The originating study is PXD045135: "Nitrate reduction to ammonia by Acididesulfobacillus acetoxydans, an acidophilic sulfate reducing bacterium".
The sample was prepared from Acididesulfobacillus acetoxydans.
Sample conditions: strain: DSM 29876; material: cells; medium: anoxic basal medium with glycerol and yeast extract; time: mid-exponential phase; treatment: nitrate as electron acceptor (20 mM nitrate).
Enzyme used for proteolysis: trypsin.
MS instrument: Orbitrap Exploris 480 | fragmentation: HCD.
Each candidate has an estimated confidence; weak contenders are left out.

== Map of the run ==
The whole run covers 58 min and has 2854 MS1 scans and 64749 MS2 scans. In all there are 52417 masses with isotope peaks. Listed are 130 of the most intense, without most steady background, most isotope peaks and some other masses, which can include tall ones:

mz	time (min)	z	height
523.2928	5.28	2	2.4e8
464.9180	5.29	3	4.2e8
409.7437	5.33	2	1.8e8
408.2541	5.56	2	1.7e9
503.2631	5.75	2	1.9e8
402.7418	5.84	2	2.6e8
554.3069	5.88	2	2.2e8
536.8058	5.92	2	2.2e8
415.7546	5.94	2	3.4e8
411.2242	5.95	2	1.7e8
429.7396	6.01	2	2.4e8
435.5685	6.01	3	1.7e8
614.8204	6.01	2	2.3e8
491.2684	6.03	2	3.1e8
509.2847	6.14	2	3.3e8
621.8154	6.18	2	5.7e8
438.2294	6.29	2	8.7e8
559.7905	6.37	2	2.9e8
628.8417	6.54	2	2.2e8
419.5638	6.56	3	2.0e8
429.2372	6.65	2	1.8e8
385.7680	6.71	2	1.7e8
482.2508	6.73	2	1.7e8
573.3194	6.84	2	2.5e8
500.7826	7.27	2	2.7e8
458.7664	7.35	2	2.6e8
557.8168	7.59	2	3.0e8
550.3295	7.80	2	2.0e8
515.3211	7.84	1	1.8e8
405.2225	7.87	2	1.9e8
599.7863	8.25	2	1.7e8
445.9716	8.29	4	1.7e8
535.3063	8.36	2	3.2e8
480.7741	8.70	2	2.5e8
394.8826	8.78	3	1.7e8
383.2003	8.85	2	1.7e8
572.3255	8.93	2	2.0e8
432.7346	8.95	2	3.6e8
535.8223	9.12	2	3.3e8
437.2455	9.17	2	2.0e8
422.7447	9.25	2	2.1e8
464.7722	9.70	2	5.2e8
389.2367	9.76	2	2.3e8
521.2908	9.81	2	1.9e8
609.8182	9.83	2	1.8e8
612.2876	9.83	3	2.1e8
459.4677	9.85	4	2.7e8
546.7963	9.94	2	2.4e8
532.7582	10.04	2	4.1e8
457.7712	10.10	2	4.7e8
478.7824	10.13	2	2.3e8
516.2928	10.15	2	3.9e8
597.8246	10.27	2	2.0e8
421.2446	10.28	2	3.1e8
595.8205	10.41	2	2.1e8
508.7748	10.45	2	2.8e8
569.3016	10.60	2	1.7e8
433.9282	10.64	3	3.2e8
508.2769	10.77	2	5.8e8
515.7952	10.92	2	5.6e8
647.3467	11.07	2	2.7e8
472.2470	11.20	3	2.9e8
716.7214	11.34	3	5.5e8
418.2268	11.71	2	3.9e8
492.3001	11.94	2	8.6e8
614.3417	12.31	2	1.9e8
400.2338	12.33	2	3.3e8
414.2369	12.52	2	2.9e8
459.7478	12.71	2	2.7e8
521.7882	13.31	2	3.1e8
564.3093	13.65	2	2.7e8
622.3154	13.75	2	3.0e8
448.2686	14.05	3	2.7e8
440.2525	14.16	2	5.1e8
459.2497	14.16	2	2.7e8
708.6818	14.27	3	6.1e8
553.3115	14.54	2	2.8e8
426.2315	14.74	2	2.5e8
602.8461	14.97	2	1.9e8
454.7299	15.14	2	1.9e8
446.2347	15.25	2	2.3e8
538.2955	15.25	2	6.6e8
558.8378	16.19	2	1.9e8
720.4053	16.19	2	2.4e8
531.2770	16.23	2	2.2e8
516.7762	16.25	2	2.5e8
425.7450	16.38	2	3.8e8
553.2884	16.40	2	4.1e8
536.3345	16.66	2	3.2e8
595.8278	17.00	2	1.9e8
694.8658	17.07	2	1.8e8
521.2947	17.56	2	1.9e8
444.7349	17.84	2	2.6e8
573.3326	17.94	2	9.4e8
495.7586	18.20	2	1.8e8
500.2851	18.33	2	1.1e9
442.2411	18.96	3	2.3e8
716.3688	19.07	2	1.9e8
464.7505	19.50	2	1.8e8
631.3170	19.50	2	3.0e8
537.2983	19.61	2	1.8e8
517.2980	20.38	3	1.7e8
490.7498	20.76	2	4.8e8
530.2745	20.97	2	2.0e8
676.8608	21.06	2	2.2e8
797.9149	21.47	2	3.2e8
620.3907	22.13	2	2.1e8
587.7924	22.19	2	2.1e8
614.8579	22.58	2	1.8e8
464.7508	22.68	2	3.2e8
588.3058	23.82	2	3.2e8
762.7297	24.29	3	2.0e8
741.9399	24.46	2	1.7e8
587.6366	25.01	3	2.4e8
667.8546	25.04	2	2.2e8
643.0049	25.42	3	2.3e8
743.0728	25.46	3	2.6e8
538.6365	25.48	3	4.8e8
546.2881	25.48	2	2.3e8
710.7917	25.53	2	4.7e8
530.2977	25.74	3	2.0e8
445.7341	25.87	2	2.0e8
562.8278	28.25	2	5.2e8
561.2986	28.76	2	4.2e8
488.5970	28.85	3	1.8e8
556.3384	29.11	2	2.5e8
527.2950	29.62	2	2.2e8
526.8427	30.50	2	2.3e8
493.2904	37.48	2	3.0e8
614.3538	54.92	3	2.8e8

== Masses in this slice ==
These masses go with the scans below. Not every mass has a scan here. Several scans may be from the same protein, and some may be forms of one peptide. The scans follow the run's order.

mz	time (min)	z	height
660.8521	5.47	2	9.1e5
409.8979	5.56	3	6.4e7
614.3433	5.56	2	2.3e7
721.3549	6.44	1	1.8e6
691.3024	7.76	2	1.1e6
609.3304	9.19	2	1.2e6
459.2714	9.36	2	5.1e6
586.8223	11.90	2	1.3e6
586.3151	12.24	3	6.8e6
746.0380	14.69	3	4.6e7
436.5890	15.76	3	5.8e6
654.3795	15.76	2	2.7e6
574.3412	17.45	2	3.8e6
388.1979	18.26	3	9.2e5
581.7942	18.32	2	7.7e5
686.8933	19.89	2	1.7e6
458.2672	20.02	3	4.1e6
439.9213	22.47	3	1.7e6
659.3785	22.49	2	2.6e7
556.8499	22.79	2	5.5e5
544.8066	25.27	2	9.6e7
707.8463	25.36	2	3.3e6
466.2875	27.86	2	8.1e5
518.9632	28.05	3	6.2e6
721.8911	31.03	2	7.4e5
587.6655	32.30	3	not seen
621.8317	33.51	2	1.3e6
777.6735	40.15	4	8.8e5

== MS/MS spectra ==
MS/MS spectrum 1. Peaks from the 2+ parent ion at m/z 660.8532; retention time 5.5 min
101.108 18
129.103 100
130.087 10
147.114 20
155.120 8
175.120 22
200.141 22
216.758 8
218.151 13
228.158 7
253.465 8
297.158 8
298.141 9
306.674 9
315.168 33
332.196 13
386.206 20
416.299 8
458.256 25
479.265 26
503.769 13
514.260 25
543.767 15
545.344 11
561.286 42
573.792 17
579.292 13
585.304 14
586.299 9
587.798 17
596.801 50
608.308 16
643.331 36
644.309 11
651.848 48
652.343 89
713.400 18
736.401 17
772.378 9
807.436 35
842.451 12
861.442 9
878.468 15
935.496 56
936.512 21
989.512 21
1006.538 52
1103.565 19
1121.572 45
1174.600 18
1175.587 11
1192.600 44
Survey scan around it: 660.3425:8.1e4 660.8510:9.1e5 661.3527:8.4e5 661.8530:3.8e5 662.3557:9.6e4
Peaks accounted for: y1 147.114 | y2 218.151 | y3 332.196 | y4 479.265 | y5 608.308 | y6 736.401 | y7 807.436 | y8 878.468 | y9 935.496 | y10 1006.538 | y10²⁺ 503.769 | y11 1121.572 | y11²⁺ 561.286 | y12 1192.600 | y12²⁺ 596.801 | b2 200.141 | b3 315.168 | b4 386.206 | b6 514.260 | b7 585.304 | b8 713.400 | b9 842.451 | b10 989.512 | b11 1103.565 | b12 1174.600 | b12²⁺ 587.798 | y1-H2O 129.103 | y1-NH3 130.087 | y8-NH3 861.442 | y12-NH3 1175.587 | b3-H2O 297.158 | b3-NH3 298.141 | b11-NH3²⁺ 543.767 | b12-NH3²⁺ 579.292 | a1 101.108 | precursor-H2O²⁺ 651.848 | precursor-NH3²⁺ 652.343
Candidate peptides:
#1 KADAGAAKEFNAK: 99%

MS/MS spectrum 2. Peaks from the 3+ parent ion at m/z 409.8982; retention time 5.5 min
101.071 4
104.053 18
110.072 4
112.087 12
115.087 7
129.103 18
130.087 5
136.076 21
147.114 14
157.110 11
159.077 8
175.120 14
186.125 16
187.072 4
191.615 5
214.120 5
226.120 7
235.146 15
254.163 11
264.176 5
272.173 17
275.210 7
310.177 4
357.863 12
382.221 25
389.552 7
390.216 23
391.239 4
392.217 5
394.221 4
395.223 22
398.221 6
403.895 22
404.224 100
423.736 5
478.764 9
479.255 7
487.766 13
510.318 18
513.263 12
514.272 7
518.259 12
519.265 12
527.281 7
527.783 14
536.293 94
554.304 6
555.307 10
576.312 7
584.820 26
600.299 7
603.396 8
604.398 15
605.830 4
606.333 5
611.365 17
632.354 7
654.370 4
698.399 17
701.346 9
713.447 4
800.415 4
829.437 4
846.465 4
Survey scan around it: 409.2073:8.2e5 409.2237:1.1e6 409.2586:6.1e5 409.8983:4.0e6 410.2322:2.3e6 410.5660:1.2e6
Peaks accounted for: y1 175.120 | y2 272.173 | y4²⁺ 264.176 | y7 846.465 | y7²⁺ 423.736 | y8²⁺ 487.766 | y9²⁺ 536.293 | y9³⁺ 357.863 | b2 254.163 | b3 382.221 | b3²⁺ 191.615 | b4 513.263 | b5 600.299 | b6 701.346 | b7 800.415 | b8²⁺ 478.764 | b9²⁺ 527.281 | y1-H2O 157.110 | y4-NH3 510.318 | y5-NH3 611.365 | y6-NH3 698.399 | y7-NH3 829.437 | y8-NH3²⁺ 479.255 | y9-NH3²⁺ 527.783 | precursor-H2O³⁺ 403.895 | precursor-NH3³⁺ 404.224 | PQ internal 226.120 | immonium Q 101.071 | immonium M 104.053 | immonium R-NH3 112.087
Candidate peptides:
#1 RPQMSTVRPR: 99%

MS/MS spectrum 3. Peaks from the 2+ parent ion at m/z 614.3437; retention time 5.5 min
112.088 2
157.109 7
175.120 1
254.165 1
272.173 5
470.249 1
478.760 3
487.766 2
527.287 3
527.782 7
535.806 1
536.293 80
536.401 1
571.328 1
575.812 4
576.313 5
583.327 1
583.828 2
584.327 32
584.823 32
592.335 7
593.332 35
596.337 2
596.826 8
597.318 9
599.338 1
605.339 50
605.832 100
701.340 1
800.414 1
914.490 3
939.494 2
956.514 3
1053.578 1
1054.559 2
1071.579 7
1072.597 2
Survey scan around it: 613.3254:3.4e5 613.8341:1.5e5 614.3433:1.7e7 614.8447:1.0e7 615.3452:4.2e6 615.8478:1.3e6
The same neutral mass as scan 2, at another charge and at about the same time. Recurring here: scan 2's b6, b7, b8²⁺, b9²⁺, y1, y2, y8²⁺ and y9²⁺.
Peaks accounted for: y1 175.120 | y2 272.173 | y8²⁺ 487.766 | y9 1071.579 | y9²⁺ 536.293 | b2 254.165 | b6 701.340 | b7 800.414 | b8 956.514 | b8²⁺ 478.760 | b9²⁺ 527.287 | y1-H2O 157.109 | y9-NH3 1054.559 | y9-NH3²⁺ 527.782 | b8-NH3 939.494 | b8-NH3²⁺ 470.249 | precursor-H2O²⁺ 605.339 | precursor-NH3²⁺ 605.832 | immonium R-NH3 112.088
Candidate peptides:
#1 RPQMSTVRPR: 99%

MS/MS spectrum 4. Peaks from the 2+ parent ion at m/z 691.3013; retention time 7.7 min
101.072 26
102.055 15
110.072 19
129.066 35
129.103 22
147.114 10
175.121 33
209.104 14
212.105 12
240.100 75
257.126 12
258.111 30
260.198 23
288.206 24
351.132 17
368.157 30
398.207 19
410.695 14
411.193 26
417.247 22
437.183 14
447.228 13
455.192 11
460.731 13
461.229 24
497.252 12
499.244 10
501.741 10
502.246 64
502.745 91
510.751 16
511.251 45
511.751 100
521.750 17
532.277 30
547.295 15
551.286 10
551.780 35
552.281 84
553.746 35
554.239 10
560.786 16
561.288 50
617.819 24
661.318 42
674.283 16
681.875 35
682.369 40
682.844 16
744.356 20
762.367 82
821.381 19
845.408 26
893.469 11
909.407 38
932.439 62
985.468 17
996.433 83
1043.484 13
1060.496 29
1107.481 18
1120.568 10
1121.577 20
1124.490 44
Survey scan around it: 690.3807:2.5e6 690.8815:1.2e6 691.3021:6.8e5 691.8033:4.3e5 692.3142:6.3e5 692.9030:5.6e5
Peaks accounted for: y1 175.121 | y2 288.206 | y3 417.247 | y4 532.277 | y5 661.318 | y6 762.367 | y7 909.407 | y8 996.433 | y9 1124.490 | b2 258.111 | y6-H2O 744.356 | y7-CH4SO 845.408 | y8-CH4SO 932.439 | y9-CH4SO 1060.496 | y9-NH3 1107.481 | y9-H2O²⁺ 553.746 | y9-NH3²⁺ 554.239 | b2-H2O 240.100 | b3-H2O 368.157 | b4-H2O 455.192 | a1 102.055 | immonium Q 101.072
Candidate peptides:
#1 EQQSM(ox)TEDEIR: 99%

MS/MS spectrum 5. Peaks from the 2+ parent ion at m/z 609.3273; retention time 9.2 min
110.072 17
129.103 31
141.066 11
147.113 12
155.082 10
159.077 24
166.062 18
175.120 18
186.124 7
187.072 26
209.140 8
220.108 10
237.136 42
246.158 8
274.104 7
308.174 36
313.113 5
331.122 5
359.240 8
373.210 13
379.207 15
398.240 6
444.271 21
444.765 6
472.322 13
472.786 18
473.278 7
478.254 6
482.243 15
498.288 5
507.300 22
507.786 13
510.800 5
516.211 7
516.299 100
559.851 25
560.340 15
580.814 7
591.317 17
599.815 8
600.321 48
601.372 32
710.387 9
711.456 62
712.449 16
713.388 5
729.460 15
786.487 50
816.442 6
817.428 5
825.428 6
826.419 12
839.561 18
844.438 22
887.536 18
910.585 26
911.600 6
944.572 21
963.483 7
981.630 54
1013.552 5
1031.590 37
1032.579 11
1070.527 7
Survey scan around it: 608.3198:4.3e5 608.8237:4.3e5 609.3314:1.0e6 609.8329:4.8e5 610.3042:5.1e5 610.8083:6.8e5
Peaks accounted for: y1 175.120 | y2 246.158 | y3 359.240 | y4 472.322 | y5 601.372 | y6 729.460 | y7 786.487 | y8 887.536 | y8²⁺ 444.271 | y9 944.572 | y9²⁺ 472.786 | y10 1031.590 | y10²⁺ 516.299 | y11²⁺ 580.814 | b2 187.072 | b3 274.104 | b4 331.122 | y6-H2O 711.456 | y6-NH3 712.449 | y10-H2O²⁺ 507.300 | y10-NH3²⁺ 507.786 | b4-H2O 313.113 | a2 159.077 | precursor-H2O²⁺ 600.321 | GK internal 186.124
Candidate peptides:
#1 GESGTGKELLAR: 85%

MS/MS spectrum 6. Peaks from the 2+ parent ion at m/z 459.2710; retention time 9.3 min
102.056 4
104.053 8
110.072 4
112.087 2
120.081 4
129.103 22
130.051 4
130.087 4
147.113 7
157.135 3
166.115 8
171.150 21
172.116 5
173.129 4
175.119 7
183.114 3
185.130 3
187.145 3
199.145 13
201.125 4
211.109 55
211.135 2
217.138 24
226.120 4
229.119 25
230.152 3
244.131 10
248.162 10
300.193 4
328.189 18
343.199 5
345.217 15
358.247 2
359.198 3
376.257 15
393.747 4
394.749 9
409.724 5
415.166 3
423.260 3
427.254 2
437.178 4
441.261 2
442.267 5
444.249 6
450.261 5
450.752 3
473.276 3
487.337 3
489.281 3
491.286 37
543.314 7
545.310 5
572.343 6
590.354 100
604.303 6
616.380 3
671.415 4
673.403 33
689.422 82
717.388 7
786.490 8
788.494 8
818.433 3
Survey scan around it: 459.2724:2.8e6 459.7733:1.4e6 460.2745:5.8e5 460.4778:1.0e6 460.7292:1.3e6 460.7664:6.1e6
Peaks accounted for: y1 147.113 | y2 248.162 | y3 376.257 | y4 491.286 | y5 590.354 | y6 689.422 | y6²⁺ 345.217 | y7 788.494 | y7²⁺ 394.749 | b1 130.051 | b2 229.119 | b3 328.189 | b4 427.254 | y1-H2O 129.103 | y1-NH3 130.087 | y2-H2O 230.152 | y3-H2O 358.247 | y4-H2O 473.276 | y5-H2O 572.343 | y6-H2O 671.415 | b2-H2O 211.109 | a1 102.056 | a2 201.125 | a3 300.193 | precursor-H2O²⁺ 450.261 | VV-CO internal 171.150 | VV internal 199.145 | DK internal 244.131 | VDK internal 343.199 | VVDK internal 442.267 | VDKT internal 444.249
Candidate peptides:
#1 (ac)-SVVVDKTK: 99%

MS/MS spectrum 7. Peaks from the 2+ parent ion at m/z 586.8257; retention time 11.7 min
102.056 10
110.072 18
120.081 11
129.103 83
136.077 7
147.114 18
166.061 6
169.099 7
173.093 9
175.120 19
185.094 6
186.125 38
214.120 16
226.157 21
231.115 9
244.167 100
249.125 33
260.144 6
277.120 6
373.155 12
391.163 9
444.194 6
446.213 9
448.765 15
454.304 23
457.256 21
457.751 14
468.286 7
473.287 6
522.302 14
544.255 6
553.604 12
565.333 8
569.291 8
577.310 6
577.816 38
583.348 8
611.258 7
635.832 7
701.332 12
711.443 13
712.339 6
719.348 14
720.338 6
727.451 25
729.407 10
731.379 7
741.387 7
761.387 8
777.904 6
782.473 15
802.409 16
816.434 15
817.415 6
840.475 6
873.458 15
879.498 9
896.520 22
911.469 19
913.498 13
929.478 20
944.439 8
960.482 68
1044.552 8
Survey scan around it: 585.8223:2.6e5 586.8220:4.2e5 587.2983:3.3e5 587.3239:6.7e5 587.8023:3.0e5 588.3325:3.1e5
Peaks accounted for: y1 147.114 | y2 244.167 | y4 454.304 | y5 583.348 | y6 711.443 | y7 782.473 | y8 896.520 | y8²⁺ 448.765 | y9²⁺ 522.302 | b2 277.120 | b3 391.163 | b6 719.348 | b8 929.478 | y1-H2O 129.103 | y2-H2O 226.157 | y5-H2O 565.333 | y8-NH3 879.498 | b3-H2O 373.155 | b4-H2O 444.194 | b6-H2O 701.332 | b8-H2O 911.469 | a1 102.056 | a2 249.125 | precursor-H2O²⁺ 577.816 | KEPL internal 468.286 | immonium F 120.081
Candidate peptides:
#1 EFNAKEPLPK: 99%

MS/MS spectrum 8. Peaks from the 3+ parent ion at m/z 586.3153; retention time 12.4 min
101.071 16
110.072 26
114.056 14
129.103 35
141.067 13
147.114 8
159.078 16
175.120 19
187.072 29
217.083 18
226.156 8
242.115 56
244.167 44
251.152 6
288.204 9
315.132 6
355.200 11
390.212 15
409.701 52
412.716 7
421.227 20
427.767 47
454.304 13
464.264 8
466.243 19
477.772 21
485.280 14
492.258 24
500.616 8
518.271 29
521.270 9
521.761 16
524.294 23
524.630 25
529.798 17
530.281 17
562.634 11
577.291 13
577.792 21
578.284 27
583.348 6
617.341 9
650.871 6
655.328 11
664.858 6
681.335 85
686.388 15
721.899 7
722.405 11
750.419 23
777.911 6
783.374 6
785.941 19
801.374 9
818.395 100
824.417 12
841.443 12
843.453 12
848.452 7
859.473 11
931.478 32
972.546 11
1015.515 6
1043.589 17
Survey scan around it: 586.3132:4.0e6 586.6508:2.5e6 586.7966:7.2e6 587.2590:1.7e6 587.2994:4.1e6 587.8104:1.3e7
Against scan 7, the neutral mass is about 584.29 Da heavier. Recurring here: scan 7's y1, y2, y4 and y5.
Peaks accounted for: y1 147.114 | y2 244.167 | y4 454.304 | y5 583.348 | y9 1043.589 | y11²⁺ 650.871 | y12²⁺ 686.388 | y13²⁺ 721.899 | y14²⁺ 750.419 | y14³⁺ 500.616 | y15²⁺ 785.941 | y15³⁺ 524.294 | y16²⁺ 843.453 | y16³⁺ 562.634 | b2 187.072 | b4 315.132 | y1-H2O 129.103 | y2-H2O 226.156 | a2 159.078 | y15³⁺ iso1 524.630 | y13²⁺ iso1 722.405
Candidate peptides:
#1 ADAGAAKEFNAKEPLPK: 99%

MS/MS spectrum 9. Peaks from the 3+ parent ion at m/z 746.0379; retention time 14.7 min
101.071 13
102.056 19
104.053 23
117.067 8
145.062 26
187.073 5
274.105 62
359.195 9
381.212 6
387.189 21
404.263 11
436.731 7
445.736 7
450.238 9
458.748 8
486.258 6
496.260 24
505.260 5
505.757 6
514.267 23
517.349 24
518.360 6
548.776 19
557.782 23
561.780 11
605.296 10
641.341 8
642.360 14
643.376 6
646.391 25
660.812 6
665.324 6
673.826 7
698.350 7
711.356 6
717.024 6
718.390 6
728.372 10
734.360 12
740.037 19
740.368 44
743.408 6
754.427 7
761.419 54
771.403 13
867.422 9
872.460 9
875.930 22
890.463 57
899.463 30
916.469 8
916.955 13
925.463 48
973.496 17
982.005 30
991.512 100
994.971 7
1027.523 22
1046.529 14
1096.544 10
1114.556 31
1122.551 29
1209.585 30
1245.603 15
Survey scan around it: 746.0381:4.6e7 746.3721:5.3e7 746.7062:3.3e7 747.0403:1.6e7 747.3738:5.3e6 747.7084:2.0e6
Peaks accounted for: y3 404.263 | y4 517.349 | y5 646.391 | y6 761.419 | y6²⁺ 381.212 | y7 890.463 | y7²⁺ 445.736 | y8 991.512 | y8²⁺ 496.260 | y9 1122.551 | y9²⁺ 561.780 | y10 1209.585 | y10²⁺ 605.296 | y14²⁺ 875.930 | y15²⁺ 925.463 | y16²⁺ 982.005 | y17²⁺ 1046.529 | y18³⁺ 717.024 | b2 145.062 | b3 274.105 | b4 387.189 | b5 486.258 | b6 642.360 | b7 771.403 | b8 899.463 | b8²⁺ 450.238 | b9 1027.523 | b9²⁺ 514.267 | b10 1114.556 | b10²⁺ 557.782 | b11 1245.603 | b12²⁺ 673.826 | b17²⁺ 994.971 | y6-H2O 743.408 | y7-H2O 872.460 | y7-H2O²⁺ 436.731 | y8-H2O 973.496 | y11-NH3²⁺ 660.812 | y14-NH3²⁺ 867.422 | y15-NH3²⁺ 916.955 | b9-H2O²⁺ 505.260 | b9-NH3²⁺ 505.757 | b10-H2O 1096.544 | b10-H2O²⁺ 548.776 | a2 117.067 | a4 359.195 | precursor-H2O³⁺ 740.037 | precursor-NH3³⁺ 740.368 | GE internal 187.073 | immonium Q 101.071 | immonium E 102.056 | immonium M 104.053
Candidate peptides:
#1 SGEIVREQQSMTEDEIRTK: 99%

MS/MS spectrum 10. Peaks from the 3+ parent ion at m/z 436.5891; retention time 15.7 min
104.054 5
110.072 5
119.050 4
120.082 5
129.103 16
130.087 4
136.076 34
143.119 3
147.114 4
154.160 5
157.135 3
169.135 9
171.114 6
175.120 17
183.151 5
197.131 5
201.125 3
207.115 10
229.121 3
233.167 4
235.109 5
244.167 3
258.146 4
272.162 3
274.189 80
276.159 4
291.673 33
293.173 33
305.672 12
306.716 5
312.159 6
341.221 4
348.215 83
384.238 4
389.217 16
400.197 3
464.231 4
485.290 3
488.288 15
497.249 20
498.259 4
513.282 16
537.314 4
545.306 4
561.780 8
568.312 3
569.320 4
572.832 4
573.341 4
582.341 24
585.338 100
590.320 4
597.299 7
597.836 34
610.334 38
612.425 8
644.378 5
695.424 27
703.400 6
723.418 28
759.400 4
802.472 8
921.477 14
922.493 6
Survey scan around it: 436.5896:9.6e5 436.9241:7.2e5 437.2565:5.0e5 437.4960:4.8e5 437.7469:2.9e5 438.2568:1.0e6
Peaks accounted for: y1 175.120 | y2 274.189 | y3 389.217 | y4 488.288 | y5 585.338 | y5²⁺ 293.173 | y10²⁺ 569.320 | y11²⁺ 597.836 | b2 171.114 | b4 384.238 | b5 513.282 | b6 610.334 | b6²⁺ 305.672 | b7 723.418 | y5-NH3 568.312 | a2 143.119 | a6 582.341 | a7 695.424 | PV-CO internal 169.135 | PV internal 197.131 | PVD internal 312.159 | GGRE internal 400.197
Candidate peptides:
#1 IGGREPIPVDVR: 99%

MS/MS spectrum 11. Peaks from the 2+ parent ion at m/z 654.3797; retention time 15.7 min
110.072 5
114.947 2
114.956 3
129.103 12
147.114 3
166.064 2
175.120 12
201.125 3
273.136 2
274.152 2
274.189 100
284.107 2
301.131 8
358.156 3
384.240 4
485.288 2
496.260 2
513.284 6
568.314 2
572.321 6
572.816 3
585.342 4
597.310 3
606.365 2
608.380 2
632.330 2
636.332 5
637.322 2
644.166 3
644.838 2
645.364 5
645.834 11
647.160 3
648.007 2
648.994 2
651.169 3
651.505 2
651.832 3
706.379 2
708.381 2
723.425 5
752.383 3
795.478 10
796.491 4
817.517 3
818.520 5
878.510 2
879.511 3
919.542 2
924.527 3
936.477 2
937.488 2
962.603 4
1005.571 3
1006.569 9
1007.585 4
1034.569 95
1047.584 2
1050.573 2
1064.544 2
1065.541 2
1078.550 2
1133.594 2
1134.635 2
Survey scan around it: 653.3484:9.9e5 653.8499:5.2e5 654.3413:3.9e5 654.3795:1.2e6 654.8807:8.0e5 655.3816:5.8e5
The same neutral mass as scan 10, in a different charge state and at about the same time. The peaks in common include that scan's b4, b5, b7, y1, y2 and y5.
Peaks accounted for: y1 175.120 | y2 274.189 | y5 585.342 | y7 795.478 | y8 924.527 | b4 384.240 | b5 513.284 | b7 723.425 | b9 919.542 | b10 1034.569 | y5-NH3 568.314 | b5-NH3 496.260 | a5 485.288 | precursor-H2O²⁺ 645.364
Candidate peptides:
#1 IGGREPIPVDVR: 99%

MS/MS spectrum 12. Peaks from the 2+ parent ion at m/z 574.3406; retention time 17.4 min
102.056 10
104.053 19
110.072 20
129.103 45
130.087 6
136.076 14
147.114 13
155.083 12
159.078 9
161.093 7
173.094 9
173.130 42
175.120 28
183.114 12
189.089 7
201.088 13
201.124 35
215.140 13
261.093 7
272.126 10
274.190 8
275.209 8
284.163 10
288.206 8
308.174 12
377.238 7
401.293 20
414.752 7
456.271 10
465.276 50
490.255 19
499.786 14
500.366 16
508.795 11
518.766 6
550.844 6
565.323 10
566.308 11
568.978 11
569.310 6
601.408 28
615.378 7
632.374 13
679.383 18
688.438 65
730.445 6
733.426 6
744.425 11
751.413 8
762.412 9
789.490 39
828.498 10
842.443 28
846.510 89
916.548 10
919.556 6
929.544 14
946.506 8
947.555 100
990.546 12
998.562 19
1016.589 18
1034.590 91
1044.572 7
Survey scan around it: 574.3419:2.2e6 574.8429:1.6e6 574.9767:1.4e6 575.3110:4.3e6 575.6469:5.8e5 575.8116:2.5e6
Peaks accounted for: y1 175.120 | y2 288.206 | y3 401.293 | y4 500.366 | y5 601.408 | y6 688.438 | y7 789.490 | y8 846.510 | y9 947.555 | y10 1034.590 | b2 201.124 | y8-H2O 828.498 | y8-H2O²⁺ 414.752 | y9-H2O 929.544 | y9-H2O²⁺ 465.276 | y10-H2O 1016.589 | y10-H2O²⁺ 508.795 | b2-H2O 183.114 | b3-H2O 284.163 | a2 173.130 | TG internal 159.078 | ST-CO internal 161.093 | ST internal 189.089
Candidate peptides:
#1 ISTGTSTVLIR: 99%

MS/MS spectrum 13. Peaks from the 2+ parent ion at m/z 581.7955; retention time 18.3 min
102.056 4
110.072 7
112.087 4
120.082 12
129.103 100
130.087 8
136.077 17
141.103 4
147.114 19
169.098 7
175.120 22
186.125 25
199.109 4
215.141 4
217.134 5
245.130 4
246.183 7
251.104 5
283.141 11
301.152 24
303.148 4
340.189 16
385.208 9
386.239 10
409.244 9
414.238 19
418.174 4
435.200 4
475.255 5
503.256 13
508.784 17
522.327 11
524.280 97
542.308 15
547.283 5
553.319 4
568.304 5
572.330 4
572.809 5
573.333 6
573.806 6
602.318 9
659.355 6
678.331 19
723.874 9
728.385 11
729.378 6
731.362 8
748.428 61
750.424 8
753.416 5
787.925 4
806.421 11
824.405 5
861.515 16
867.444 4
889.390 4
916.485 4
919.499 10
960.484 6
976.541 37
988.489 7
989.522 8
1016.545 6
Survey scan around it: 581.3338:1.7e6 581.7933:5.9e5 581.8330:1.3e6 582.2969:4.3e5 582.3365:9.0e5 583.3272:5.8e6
Peaks accounted for: y1 175.120 | y5 542.308 | y6 728.385 | y8²⁺ 524.280 | b3 435.200 | b7 889.390 | b3-NH3 418.174 | a2 251.104 | immonium R-NH3 112.087 | immonium Y 136.077
Candidate peptides:
#1 DYRWPGNVR: 98%
Further peaks fit a co-eluting peptide: GKDLPELYVK, 2+, precursor 581.33. Ions: y1 147.114 | b2 186.125 | y2 246.183 | b3 301.152 | y3 409.244 | b4 414.238 | y4 522.327 | y6 748.428 | b7 753.416 | y7 861.515 | b8 916.485 | y8 976.541

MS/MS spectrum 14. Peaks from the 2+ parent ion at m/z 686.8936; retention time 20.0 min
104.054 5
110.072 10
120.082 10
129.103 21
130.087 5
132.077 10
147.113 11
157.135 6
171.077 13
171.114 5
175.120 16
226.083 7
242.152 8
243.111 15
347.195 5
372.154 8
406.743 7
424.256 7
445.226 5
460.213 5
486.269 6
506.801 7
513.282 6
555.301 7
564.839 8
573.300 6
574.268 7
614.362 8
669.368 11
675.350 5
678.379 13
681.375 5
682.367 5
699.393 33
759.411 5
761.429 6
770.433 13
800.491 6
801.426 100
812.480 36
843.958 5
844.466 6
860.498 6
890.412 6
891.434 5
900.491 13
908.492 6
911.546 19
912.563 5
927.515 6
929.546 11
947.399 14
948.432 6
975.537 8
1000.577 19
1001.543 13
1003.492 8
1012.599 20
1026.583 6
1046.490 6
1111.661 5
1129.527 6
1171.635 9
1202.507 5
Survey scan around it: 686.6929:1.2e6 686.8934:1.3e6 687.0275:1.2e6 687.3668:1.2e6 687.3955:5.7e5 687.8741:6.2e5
Peaks accounted for: y1 175.120 | y6 614.362 | y7 761.429 | y8 860.498 | y9 975.537 | b3 242.152 | b5 513.282 | b7 759.411 | b9 927.515 | b10 1026.583 | y11-NH3 1171.635 | a2 157.135 | precursor-NH3²⁺ 678.379 | immonium F 120.082
Candidate peptides:
#1 AIGRDVFPAVATR: 99%

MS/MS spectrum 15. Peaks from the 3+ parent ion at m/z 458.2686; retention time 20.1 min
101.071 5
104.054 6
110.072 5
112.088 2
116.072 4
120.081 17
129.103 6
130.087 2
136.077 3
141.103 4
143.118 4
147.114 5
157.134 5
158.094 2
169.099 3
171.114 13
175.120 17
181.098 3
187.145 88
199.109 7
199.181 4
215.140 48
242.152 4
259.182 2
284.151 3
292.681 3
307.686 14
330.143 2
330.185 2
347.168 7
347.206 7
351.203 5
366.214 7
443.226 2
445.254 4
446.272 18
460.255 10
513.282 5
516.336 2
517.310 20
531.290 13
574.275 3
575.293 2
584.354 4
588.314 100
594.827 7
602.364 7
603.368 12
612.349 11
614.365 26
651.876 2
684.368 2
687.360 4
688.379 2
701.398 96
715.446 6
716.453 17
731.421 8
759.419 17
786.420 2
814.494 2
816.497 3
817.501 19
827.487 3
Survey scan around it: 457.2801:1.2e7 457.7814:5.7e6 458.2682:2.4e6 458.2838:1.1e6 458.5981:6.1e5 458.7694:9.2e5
The same neutral mass as scan 14, at another charge and at about the same time. Shared peaks include scan 14's b3, b5, b7, y1 and y6.
Peaks accounted for: y1 175.120 | y3 347.206 | y4 446.272 | y5 517.310 | y6 614.365 | y6²⁺ 307.686 | y11²⁺ 594.827 | b3 242.152 | b5 513.282 | b6 612.349 | b7 759.419 | y1-NH3 158.094 | a2 157.134 | a6 584.354 | a7 731.421 | immonium R-NH3 112.088 | immonium F 120.081
Candidate peptides:
#1 AIGRDVFPAVATR: 90%

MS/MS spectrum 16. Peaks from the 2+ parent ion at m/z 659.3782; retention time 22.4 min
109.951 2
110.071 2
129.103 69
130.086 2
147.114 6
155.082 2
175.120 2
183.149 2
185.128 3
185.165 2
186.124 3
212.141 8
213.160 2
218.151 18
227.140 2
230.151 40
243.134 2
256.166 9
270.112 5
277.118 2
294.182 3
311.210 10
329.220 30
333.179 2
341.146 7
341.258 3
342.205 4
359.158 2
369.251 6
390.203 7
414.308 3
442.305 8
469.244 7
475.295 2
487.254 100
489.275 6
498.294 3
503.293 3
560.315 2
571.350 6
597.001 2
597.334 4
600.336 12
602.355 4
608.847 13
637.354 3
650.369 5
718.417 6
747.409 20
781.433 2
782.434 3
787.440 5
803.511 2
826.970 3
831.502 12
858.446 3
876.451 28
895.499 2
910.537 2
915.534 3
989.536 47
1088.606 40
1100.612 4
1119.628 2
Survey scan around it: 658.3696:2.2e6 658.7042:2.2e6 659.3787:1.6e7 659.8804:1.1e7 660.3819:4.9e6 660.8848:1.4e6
Peaks accounted for: y1 147.114 | y2 218.151 | y3 333.179 | y4 390.203 | y5 487.254 | y6 600.336 | y7 747.409 | y8 876.451 | y9 989.536 | y10 1088.606 | b2 230.151 | b3 329.220 | b4 442.305 | b5 571.350 | b6 718.417 | b7 831.502 | b10 1100.612 | y1-H2O 129.103 | y1-NH3 130.086 | y5-H2O 469.244 | y8-H2O 858.446 | b2-H2O 212.141 | b3-H2O 311.210 | b8-H2O 910.537 | a4 414.308 | a7 803.511 | precursor-H2O²⁺ 650.369 | PG internal 155.082 | VL-CO internal 185.165 | VL internal 213.160 | LE internal 243.134 | PGD internal 270.112 | EF internal 277.118 | PGDA internal 341.146 | KVL internal 341.258 | VLE internal 342.205 | VLEF internal 489.275 | LEFI internal 503.293
Candidate peptides:
#1 TKVLEFIPGDAK: 99%

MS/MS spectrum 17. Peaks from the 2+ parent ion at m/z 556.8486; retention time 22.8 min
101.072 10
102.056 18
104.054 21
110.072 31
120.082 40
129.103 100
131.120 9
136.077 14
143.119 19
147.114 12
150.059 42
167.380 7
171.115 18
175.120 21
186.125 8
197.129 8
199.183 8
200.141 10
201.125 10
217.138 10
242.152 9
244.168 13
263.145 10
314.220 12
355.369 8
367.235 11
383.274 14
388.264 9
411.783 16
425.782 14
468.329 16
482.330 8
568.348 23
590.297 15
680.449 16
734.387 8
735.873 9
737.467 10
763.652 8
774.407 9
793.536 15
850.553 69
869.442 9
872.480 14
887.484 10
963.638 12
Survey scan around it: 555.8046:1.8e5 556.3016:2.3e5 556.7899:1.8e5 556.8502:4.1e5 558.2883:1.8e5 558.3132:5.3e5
Peaks accounted for: y1 150.059 | y2 263.145 | b2 186.125 | b3 314.220 | b7 680.449 | b8 793.536 | b9 850.553 | b9²⁺ 425.782 | b10 963.638 | b10²⁺ 482.330 | b8-H2O²⁺ 388.264 | PIGV internal 367.235 | immonium M 104.054
Candidate peptides:
#1 KGKPIGVIGIM: 99%

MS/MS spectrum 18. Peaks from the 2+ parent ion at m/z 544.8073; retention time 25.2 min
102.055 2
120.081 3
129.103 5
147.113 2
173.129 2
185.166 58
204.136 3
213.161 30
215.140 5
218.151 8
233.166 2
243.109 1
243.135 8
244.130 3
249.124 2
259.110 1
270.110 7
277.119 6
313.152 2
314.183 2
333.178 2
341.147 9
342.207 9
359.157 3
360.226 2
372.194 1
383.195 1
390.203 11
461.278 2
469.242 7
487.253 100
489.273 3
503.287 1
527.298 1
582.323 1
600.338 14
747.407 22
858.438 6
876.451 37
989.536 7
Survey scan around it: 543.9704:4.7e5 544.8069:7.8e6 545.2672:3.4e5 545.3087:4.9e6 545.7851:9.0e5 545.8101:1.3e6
Relative to scan 16, the neutral mass is about 229.14 Da lighter. Recurring here: scan 16's y2, y3, y4, y5, y6, y7, y8 and y9. Shifted by that mass: that scan's b4 to 213.161 (b2 here), b5 to 342.207 (b3 here), b6 to 489.273 (b4 here).
Peaks accounted for: y1 147.113 | y2 218.151 | y3 333.178 | y4 390.203 | y5 487.253 | y5²⁺ 244.130 | y6 600.338 | y7 747.407 | y8 876.451 | y9 989.536 | b2 213.161 | b3 342.207 | b4 489.273 | y1-H2O 129.103 | y5-H2O 469.242 | y6-H2O 582.323 | y8-H2O 858.438 | a2 185.166 | a4 461.278 | LE-CO internal 215.140 | LE internal 243.135 | EF-CO internal 249.124 | EF-H2O internal 259.110 | PGD internal 270.110 | EF internal 277.119 | PGDA internal 341.147 | IPGD internal 383.195 | LEFI internal 503.287 | immonium E 102.055 | immonium F 120.081
Candidate peptides:
#1 VLEFIPGDAK: 99%

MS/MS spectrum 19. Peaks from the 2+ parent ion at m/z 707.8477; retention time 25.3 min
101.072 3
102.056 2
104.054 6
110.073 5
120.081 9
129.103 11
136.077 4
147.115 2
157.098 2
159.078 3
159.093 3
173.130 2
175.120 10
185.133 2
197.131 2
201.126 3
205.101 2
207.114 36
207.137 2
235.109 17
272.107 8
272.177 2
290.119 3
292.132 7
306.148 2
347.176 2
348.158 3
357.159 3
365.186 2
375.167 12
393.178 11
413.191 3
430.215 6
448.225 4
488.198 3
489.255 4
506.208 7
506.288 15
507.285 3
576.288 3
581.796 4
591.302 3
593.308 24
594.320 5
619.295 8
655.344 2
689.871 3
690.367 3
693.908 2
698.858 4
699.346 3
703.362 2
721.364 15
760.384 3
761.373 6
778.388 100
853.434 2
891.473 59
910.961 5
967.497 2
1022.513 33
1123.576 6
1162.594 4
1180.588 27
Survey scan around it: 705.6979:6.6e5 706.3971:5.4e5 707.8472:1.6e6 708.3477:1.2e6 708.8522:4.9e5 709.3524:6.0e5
Peaks accounted for: y1 175.120 | y5 593.308 | y6 721.364 | y7 778.388 | y8 891.473 | y9 1022.513 | y10 1123.576 | y11 1180.588 | b2 235.109 | b3 292.132 | b4 393.178 | y4-NH3 489.255 | y5-NH3 576.288 | y6-H2O 703.362 | y7-H2O 760.384 | y11-H2O²⁺ 581.796 | b4-H2O 375.167 | b5-H2O 506.208 | b6-H2O 619.295 | a2 207.114 | a4 365.186 | GT internal 159.078 | GTM-H2O internal 272.107 | GTM internal 290.119 | FGT internal 306.148 | MLGQ internal 430.215 | immonium Q 101.072 | immonium M 104.054 | immonium F 120.081 | immonium Y 136.077
Candidate peptides:
#1 SFGTMLGQSPAYR: 99%

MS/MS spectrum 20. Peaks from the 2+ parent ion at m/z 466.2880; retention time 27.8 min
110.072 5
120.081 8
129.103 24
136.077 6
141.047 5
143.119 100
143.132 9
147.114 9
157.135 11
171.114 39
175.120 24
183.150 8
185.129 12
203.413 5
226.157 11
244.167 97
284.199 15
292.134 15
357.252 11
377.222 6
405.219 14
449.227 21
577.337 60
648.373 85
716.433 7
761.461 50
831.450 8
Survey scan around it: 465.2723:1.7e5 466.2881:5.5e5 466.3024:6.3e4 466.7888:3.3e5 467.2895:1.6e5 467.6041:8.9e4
Peaks accounted for: y1 147.114 | y2 244.167 | y3 357.252 | y5 577.337 | y6 648.373 | y7 761.461 | b2 171.114 | b3 284.199 | y1-H2O 129.103 | y2-H2O 226.157 | a2 143.119 | LA-CO internal 157.135 | LA internal 185.129 | LAGY internal 405.219 | immonium Y 136.077
Candidate peptides:
#1 GLLAGYLPK: 99%

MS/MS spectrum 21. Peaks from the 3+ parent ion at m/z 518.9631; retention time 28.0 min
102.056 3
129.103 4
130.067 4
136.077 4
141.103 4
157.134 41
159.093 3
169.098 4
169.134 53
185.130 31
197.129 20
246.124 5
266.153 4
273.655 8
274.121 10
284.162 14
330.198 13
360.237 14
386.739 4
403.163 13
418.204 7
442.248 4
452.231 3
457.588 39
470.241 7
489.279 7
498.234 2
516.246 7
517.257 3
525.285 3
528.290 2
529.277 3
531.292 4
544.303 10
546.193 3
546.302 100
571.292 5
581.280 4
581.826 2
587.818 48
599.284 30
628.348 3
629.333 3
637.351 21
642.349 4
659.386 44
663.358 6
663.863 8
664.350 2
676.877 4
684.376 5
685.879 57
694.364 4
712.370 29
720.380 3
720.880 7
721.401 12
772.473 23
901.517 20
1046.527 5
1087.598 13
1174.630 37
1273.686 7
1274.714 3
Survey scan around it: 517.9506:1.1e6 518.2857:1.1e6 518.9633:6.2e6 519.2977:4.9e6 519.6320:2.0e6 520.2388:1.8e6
Peaks accounted for: y3 360.237 | y4 489.279 | y5 546.302 | y5²⁺ 273.655 | y6 659.386 | y6²⁺ 330.198 | y7 772.473 | y7²⁺ 386.739 | y8 901.517 | y9 1087.598 | y9²⁺ 544.303 | y10 1174.630 | y10²⁺ 587.818 | y11 1273.686 | y11²⁺ 637.351 | y12²⁺ 685.879 | y12³⁺ 457.588 | y13²⁺ 721.401 | b2 185.130 | y1-H2O 129.103 | y5-H2O 528.290 | y5-NH3 529.277 | y11-H2O²⁺ 628.348 | y12-H2O²⁺ 676.877 | a2 157.134 | AP-CO internal 141.103 | AP internal 169.098 | PV-CO internal 169.134 | PV internal 197.129 | SW-CO internal 246.124 | PVS-H2O internal 266.153 | SW internal 274.121 | PVS internal 284.162 | SWE internal 403.163 | PVSW internal 470.241 | SWEL internal 516.246 | PVSWE internal 599.284 | PVSWEL internal 712.370 | immonium E 102.056 | immonium W 159.093
Candidate peptides:
#1 IAPVSWELLGEGRK: 99%

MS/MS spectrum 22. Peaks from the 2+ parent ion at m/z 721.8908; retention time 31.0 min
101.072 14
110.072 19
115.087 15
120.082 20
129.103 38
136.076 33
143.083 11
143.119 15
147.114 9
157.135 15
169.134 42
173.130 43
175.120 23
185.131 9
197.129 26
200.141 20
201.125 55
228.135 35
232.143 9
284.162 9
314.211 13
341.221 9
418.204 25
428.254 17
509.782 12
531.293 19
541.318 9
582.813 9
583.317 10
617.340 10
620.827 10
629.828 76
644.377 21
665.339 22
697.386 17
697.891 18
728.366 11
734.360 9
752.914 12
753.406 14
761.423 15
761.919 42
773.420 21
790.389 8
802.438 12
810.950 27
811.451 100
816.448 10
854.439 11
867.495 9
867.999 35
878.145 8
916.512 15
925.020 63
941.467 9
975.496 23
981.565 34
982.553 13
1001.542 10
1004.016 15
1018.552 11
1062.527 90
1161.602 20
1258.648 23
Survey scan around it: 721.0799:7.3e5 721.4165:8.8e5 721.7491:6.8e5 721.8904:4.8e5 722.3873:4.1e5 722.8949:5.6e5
Relative to scan 21, this peptide measures about 112.10 Da lighter. The peaks in common include scan 21's b2. Moved by the same mass, divided by the ion's charge: scan 21's y9 to 975.496 (y8 here), y10 to 1062.527 (y9 here), y11 to 1161.602 (y10 here), y12²⁺ to 629.828 (y11²⁺ here).
Peaks accounted for: y1 175.120 | y2 232.143 | y4 418.204 | y5 531.293 | y6 644.377 | y7 773.420 | y8 975.496 | y9 1062.527 | y10 1161.602 | y11 1258.648 | y11²⁺ 629.828 | b2 185.131 | y11-H2O²⁺ 620.827 | a2 157.135 | PVS internal 284.162 | PVSW(ox)EL internal 728.366
Candidate peptides:
#1 IAPVSW(ox)ELLGEGR: 90%

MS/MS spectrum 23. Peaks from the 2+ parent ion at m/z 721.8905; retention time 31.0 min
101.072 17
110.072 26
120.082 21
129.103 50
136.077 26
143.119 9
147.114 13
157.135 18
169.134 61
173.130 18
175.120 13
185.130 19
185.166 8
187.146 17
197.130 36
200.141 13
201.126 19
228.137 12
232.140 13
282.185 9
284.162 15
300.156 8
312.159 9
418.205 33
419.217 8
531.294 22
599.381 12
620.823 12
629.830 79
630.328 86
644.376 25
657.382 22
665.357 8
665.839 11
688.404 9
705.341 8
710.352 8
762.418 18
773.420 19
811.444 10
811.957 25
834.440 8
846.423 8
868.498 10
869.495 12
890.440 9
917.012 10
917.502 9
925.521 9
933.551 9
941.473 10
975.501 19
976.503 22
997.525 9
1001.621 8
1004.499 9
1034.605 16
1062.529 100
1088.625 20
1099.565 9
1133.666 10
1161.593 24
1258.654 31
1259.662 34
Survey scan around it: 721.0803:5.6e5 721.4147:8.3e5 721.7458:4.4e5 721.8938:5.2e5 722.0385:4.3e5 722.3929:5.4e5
The same precursor as scan 22 and at about the same time. Recurring here: scan 22's y5, y6, y7, y8, y9, y10, y11 and y11²⁺.
Peaks accounted for: y1 175.120 | y2 232.140 | y4 418.205 | y5 531.294 | y6 644.376 | y7 773.420 | y8 975.501 | y9 1062.529 | y10 1161.593 | y11 1258.654 | y11²⁺ 629.830 | y12²⁺ 665.357 | b2 185.130 | b3 282.185 | y11-H2O²⁺ 620.823 | a2 157.135 | PVS internal 284.162 | LGE internal 300.156 | y11²⁺ iso1 630.328 | y8 iso1 976.503 | y11 iso1 1259.662
Candidate peptides:
#1 IAPVSW(ox)ELLGEGR: 90%

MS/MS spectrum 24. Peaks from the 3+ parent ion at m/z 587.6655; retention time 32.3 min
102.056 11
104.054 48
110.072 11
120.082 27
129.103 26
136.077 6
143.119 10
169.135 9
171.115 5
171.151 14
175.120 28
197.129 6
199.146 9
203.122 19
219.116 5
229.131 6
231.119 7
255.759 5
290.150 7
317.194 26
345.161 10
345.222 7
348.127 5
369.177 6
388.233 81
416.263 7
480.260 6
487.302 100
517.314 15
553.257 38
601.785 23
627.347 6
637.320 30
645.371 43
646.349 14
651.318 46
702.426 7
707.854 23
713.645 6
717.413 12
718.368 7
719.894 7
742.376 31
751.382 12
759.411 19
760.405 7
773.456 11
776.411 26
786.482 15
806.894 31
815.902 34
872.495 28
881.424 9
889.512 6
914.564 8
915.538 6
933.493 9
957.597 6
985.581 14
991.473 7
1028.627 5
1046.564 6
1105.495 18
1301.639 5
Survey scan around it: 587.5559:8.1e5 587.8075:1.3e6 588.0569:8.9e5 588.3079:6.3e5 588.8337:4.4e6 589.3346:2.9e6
Peaks accounted for: y1 175.120 | y3 345.222 | y4 416.263 | y5 517.314 | y7 645.371 | y8 776.411 | y9 889.512 | b6 759.411 | b7 872.495 | b8 985.581 | b6-NH3 742.376 | immonium E 102.056 | immonium M 104.054 | immonium Y 136.077
Candidate peptides:
#1 KYQPEIILMGATAIGR: 99%
Further peaks fit a co-eluting peptide: MVNIAMHGHNPVLSEMVVAAAR, 4+, precursor 587.55. Ions: b2 231.119 | y3 317.194 | b3 345.161 | y4 388.233 | y5 487.302 | y7 717.413 | y9 933.493 | b12 1301.639

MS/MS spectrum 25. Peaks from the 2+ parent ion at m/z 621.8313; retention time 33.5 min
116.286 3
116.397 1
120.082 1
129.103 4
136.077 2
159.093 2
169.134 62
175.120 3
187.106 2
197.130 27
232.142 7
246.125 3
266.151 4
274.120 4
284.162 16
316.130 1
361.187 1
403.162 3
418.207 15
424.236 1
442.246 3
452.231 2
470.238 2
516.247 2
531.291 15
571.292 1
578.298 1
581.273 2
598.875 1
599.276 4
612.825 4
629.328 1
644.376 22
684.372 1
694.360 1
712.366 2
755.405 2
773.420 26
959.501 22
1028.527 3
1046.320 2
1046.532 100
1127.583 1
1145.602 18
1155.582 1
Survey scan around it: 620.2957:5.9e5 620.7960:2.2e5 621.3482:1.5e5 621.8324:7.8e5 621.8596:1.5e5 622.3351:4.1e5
Relative to scan 23, the neutral mass is about 200.12 Da lighter. The peaks in common include that scan's y1, y2, y4, y5, y6 and y7.
Peaks accounted for: y1 175.120 | y2 232.142 | y3 361.187 | y4 418.207 | y5 531.291 | y5²⁺ 266.151 | y6 644.376 | y7 773.420 | y8 959.501 | y9 1046.532 | y10 1145.602 | b2 197.130 | b3 284.162 | b4 470.238 | b6 712.366 | y7-H2O 755.405 | y9-H2O 1028.527 | y10-H2O 1127.583 | b4-H2O 452.231 | b5-H2O 581.273 | b6-H2O 694.360 | a2 169.134 | a4 442.246 | a6 684.372 | precursor-H2O²⁺ 612.825 | SW-CO internal 246.125 | SW internal 274.120 | WE internal 316.130 | SWE internal 403.162 | SWEL internal 516.247 | immonium W 159.093
Candidate peptides:
#1 PVSWELLGEGR: 99%

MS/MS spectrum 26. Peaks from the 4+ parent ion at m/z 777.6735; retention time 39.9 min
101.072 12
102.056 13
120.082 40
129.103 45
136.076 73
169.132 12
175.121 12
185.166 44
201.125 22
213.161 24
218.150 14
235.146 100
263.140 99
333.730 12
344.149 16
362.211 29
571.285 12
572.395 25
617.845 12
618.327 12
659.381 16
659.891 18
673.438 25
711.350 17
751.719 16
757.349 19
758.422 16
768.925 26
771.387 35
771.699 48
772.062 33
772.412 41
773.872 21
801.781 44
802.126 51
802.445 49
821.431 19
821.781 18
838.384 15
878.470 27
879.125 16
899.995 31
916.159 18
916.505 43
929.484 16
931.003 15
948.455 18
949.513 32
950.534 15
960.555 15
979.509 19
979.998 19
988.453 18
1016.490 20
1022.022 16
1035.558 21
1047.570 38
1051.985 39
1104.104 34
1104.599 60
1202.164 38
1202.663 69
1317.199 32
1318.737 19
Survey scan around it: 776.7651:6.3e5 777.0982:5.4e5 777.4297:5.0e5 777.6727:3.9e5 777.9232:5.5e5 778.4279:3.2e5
Peaks accounted for: y5 572.395 | y6 673.438 | y12²⁺ 659.381 | y18²⁺ 1047.570 | y19²⁺ 1104.104 | y21²⁺ 1202.164 | y21³⁺ 801.781 | y23²⁺ 1317.199 | y23³⁺ 878.470 | y24³⁺ 916.159 | b2 263.140 | b3 362.211 | y1-H2O 129.103 | b13-NH3²⁺ 772.412 | a2 235.146 | IDD internal 344.149 | immonium E 102.056 | immonium F 120.082 | immonium Y 136.076 | y19²⁺ iso1 1104.599 | y21²⁺ iso1 1202.663
Candidate peptides:
#1 VYVIDDPVLENFRTEPYAEAITGLVRK: 90%

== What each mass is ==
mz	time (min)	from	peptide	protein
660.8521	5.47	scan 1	KADAGAAKEFNAK	Electron transfer flavoprotein subunit alpha (A0A8S0WGG4)
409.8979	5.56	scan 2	RPQMSTVRPR	Electron transfer flavoprotein subunit alpha (A0A8S0WGG4)
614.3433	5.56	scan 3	RPQMSTVRPR	Electron transfer flavoprotein subunit alpha (A0A8S0WGG4)
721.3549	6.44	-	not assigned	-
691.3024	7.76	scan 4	EQQSM(ox)TEDEIR	Electron transfer flavoprotein subunit alpha (A0A8S0WGG4)
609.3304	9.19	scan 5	GESGTGKELLAR	RNA polymerase sigma factor 54 interaction domain protein (A0A8S0Y1P5)
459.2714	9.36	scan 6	(ac)-SVVVDKTK	Electron transfer flavoprotein subunit alpha (A0A8S0WGG4)
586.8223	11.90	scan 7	EFNAKEPLPK	Electron transfer flavoprotein subunit alpha (A0A8S0WGG4)
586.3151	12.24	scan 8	ADAGAAKEFNAKEPLPK	Electron transfer flavoprotein subunit alpha (A0A8S0WGG4)
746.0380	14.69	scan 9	SGEIVREQQSMTEDEIRTK	Electron transfer flavoprotein subunit alpha (A0A8S0WGG4)
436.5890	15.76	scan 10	IGGREPIPVDVR	RNA polymerase sigma factor 54 interaction domain protein (A0A8S0Y1P5)
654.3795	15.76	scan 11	IGGREPIPVDVR	RNA polymerase sigma factor 54 interaction domain protein (A0A8S0Y1P5)
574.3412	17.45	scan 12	ISTGTSTVLIR	RNA polymerase sigma factor 54 interaction domain protein (A0A8S0Y1P5)
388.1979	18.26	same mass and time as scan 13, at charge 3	DYRWPGNVR	RNA polymerase sigma factor 54 interaction domain protein (A0A8S0Y1P5)
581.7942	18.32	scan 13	DYRWPGNVR	RNA polymerase sigma factor 54 interaction domain protein (A0A8S0Y1P5)
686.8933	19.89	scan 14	AIGRDVFPAVATR	Electron transfer flavoprotein subunit alpha (A0A8S0WGG4)
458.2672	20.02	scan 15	AIGRDVFPAVATR	Electron transfer flavoprotein subunit alpha (A0A8S0WGG4)
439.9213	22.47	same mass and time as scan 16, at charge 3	TKVLEFIPGDAK	Electron transfer flavoprotein subunit alpha (A0A8S0WGG4)
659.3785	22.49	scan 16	TKVLEFIPGDAK	Electron transfer flavoprotein subunit alpha (A0A8S0WGG4)
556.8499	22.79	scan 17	KGKPIGVIGIM	RNA polymerase sigma factor 54 interaction domain protein (A0A8S0Y1P5)
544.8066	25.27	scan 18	VLEFIPGDAK	Electron transfer flavoprotein subunit alpha (A0A8S0WGG4)
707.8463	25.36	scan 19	SFGTMLGQSPAYR	RNA polymerase sigma factor 54 interaction domain protein (A0A8S0Y1P5)
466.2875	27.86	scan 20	GLLAGYLPK	RNA polymerase sigma factor 54 interaction domain protein (A0A8S0Y1P5)
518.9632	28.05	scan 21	IAPVSWELLGEGRK	Electron transfer flavoprotein subunit alpha (A0A8S0WGG4)
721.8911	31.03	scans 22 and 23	IAPVSW(ox)ELLGEGR	Electron transfer flavoprotein subunit alpha (A0A8S0WGG4)
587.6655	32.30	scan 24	KYQPEIILMGATAIGR	Electron transfer flavoprotein subunit alpha (A0A8S0WGG4)
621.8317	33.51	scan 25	PVSWELLGEGR	Electron transfer flavoprotein subunit alpha (A0A8S0WGG4)
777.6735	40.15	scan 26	VYVIDDPVLENFRTEPYAEAITGLVRK	Electron transfer flavoprotein subunit alpha (A0A8S0WGG4)

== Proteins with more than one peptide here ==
- Scans 1, 2, 3, 4, 6, 7, 8, 9, 14, 15, 16, 18, 21, 22, 23, 24, 25 and 26: 15 peptides of Electron transfer flavoprotein subunit alpha (DEACI_2542, A0A8S0WGG4). These scans cover residues 2-9, 67-84, 120-133, 166-216, 258-267 and 279-307 of its 439 residues.
- Scans 5, 10, 11, 12, 13, 17, 19 and 20: 7 peptides of RNA polymerase sigma factor 54 interaction domain protein (DEACI_0392, A0A8S0Y1P5). These scans cover residues 105-115, 172-184, 193-215, 301-312, 387-395 and 451-459 of its 490 residues.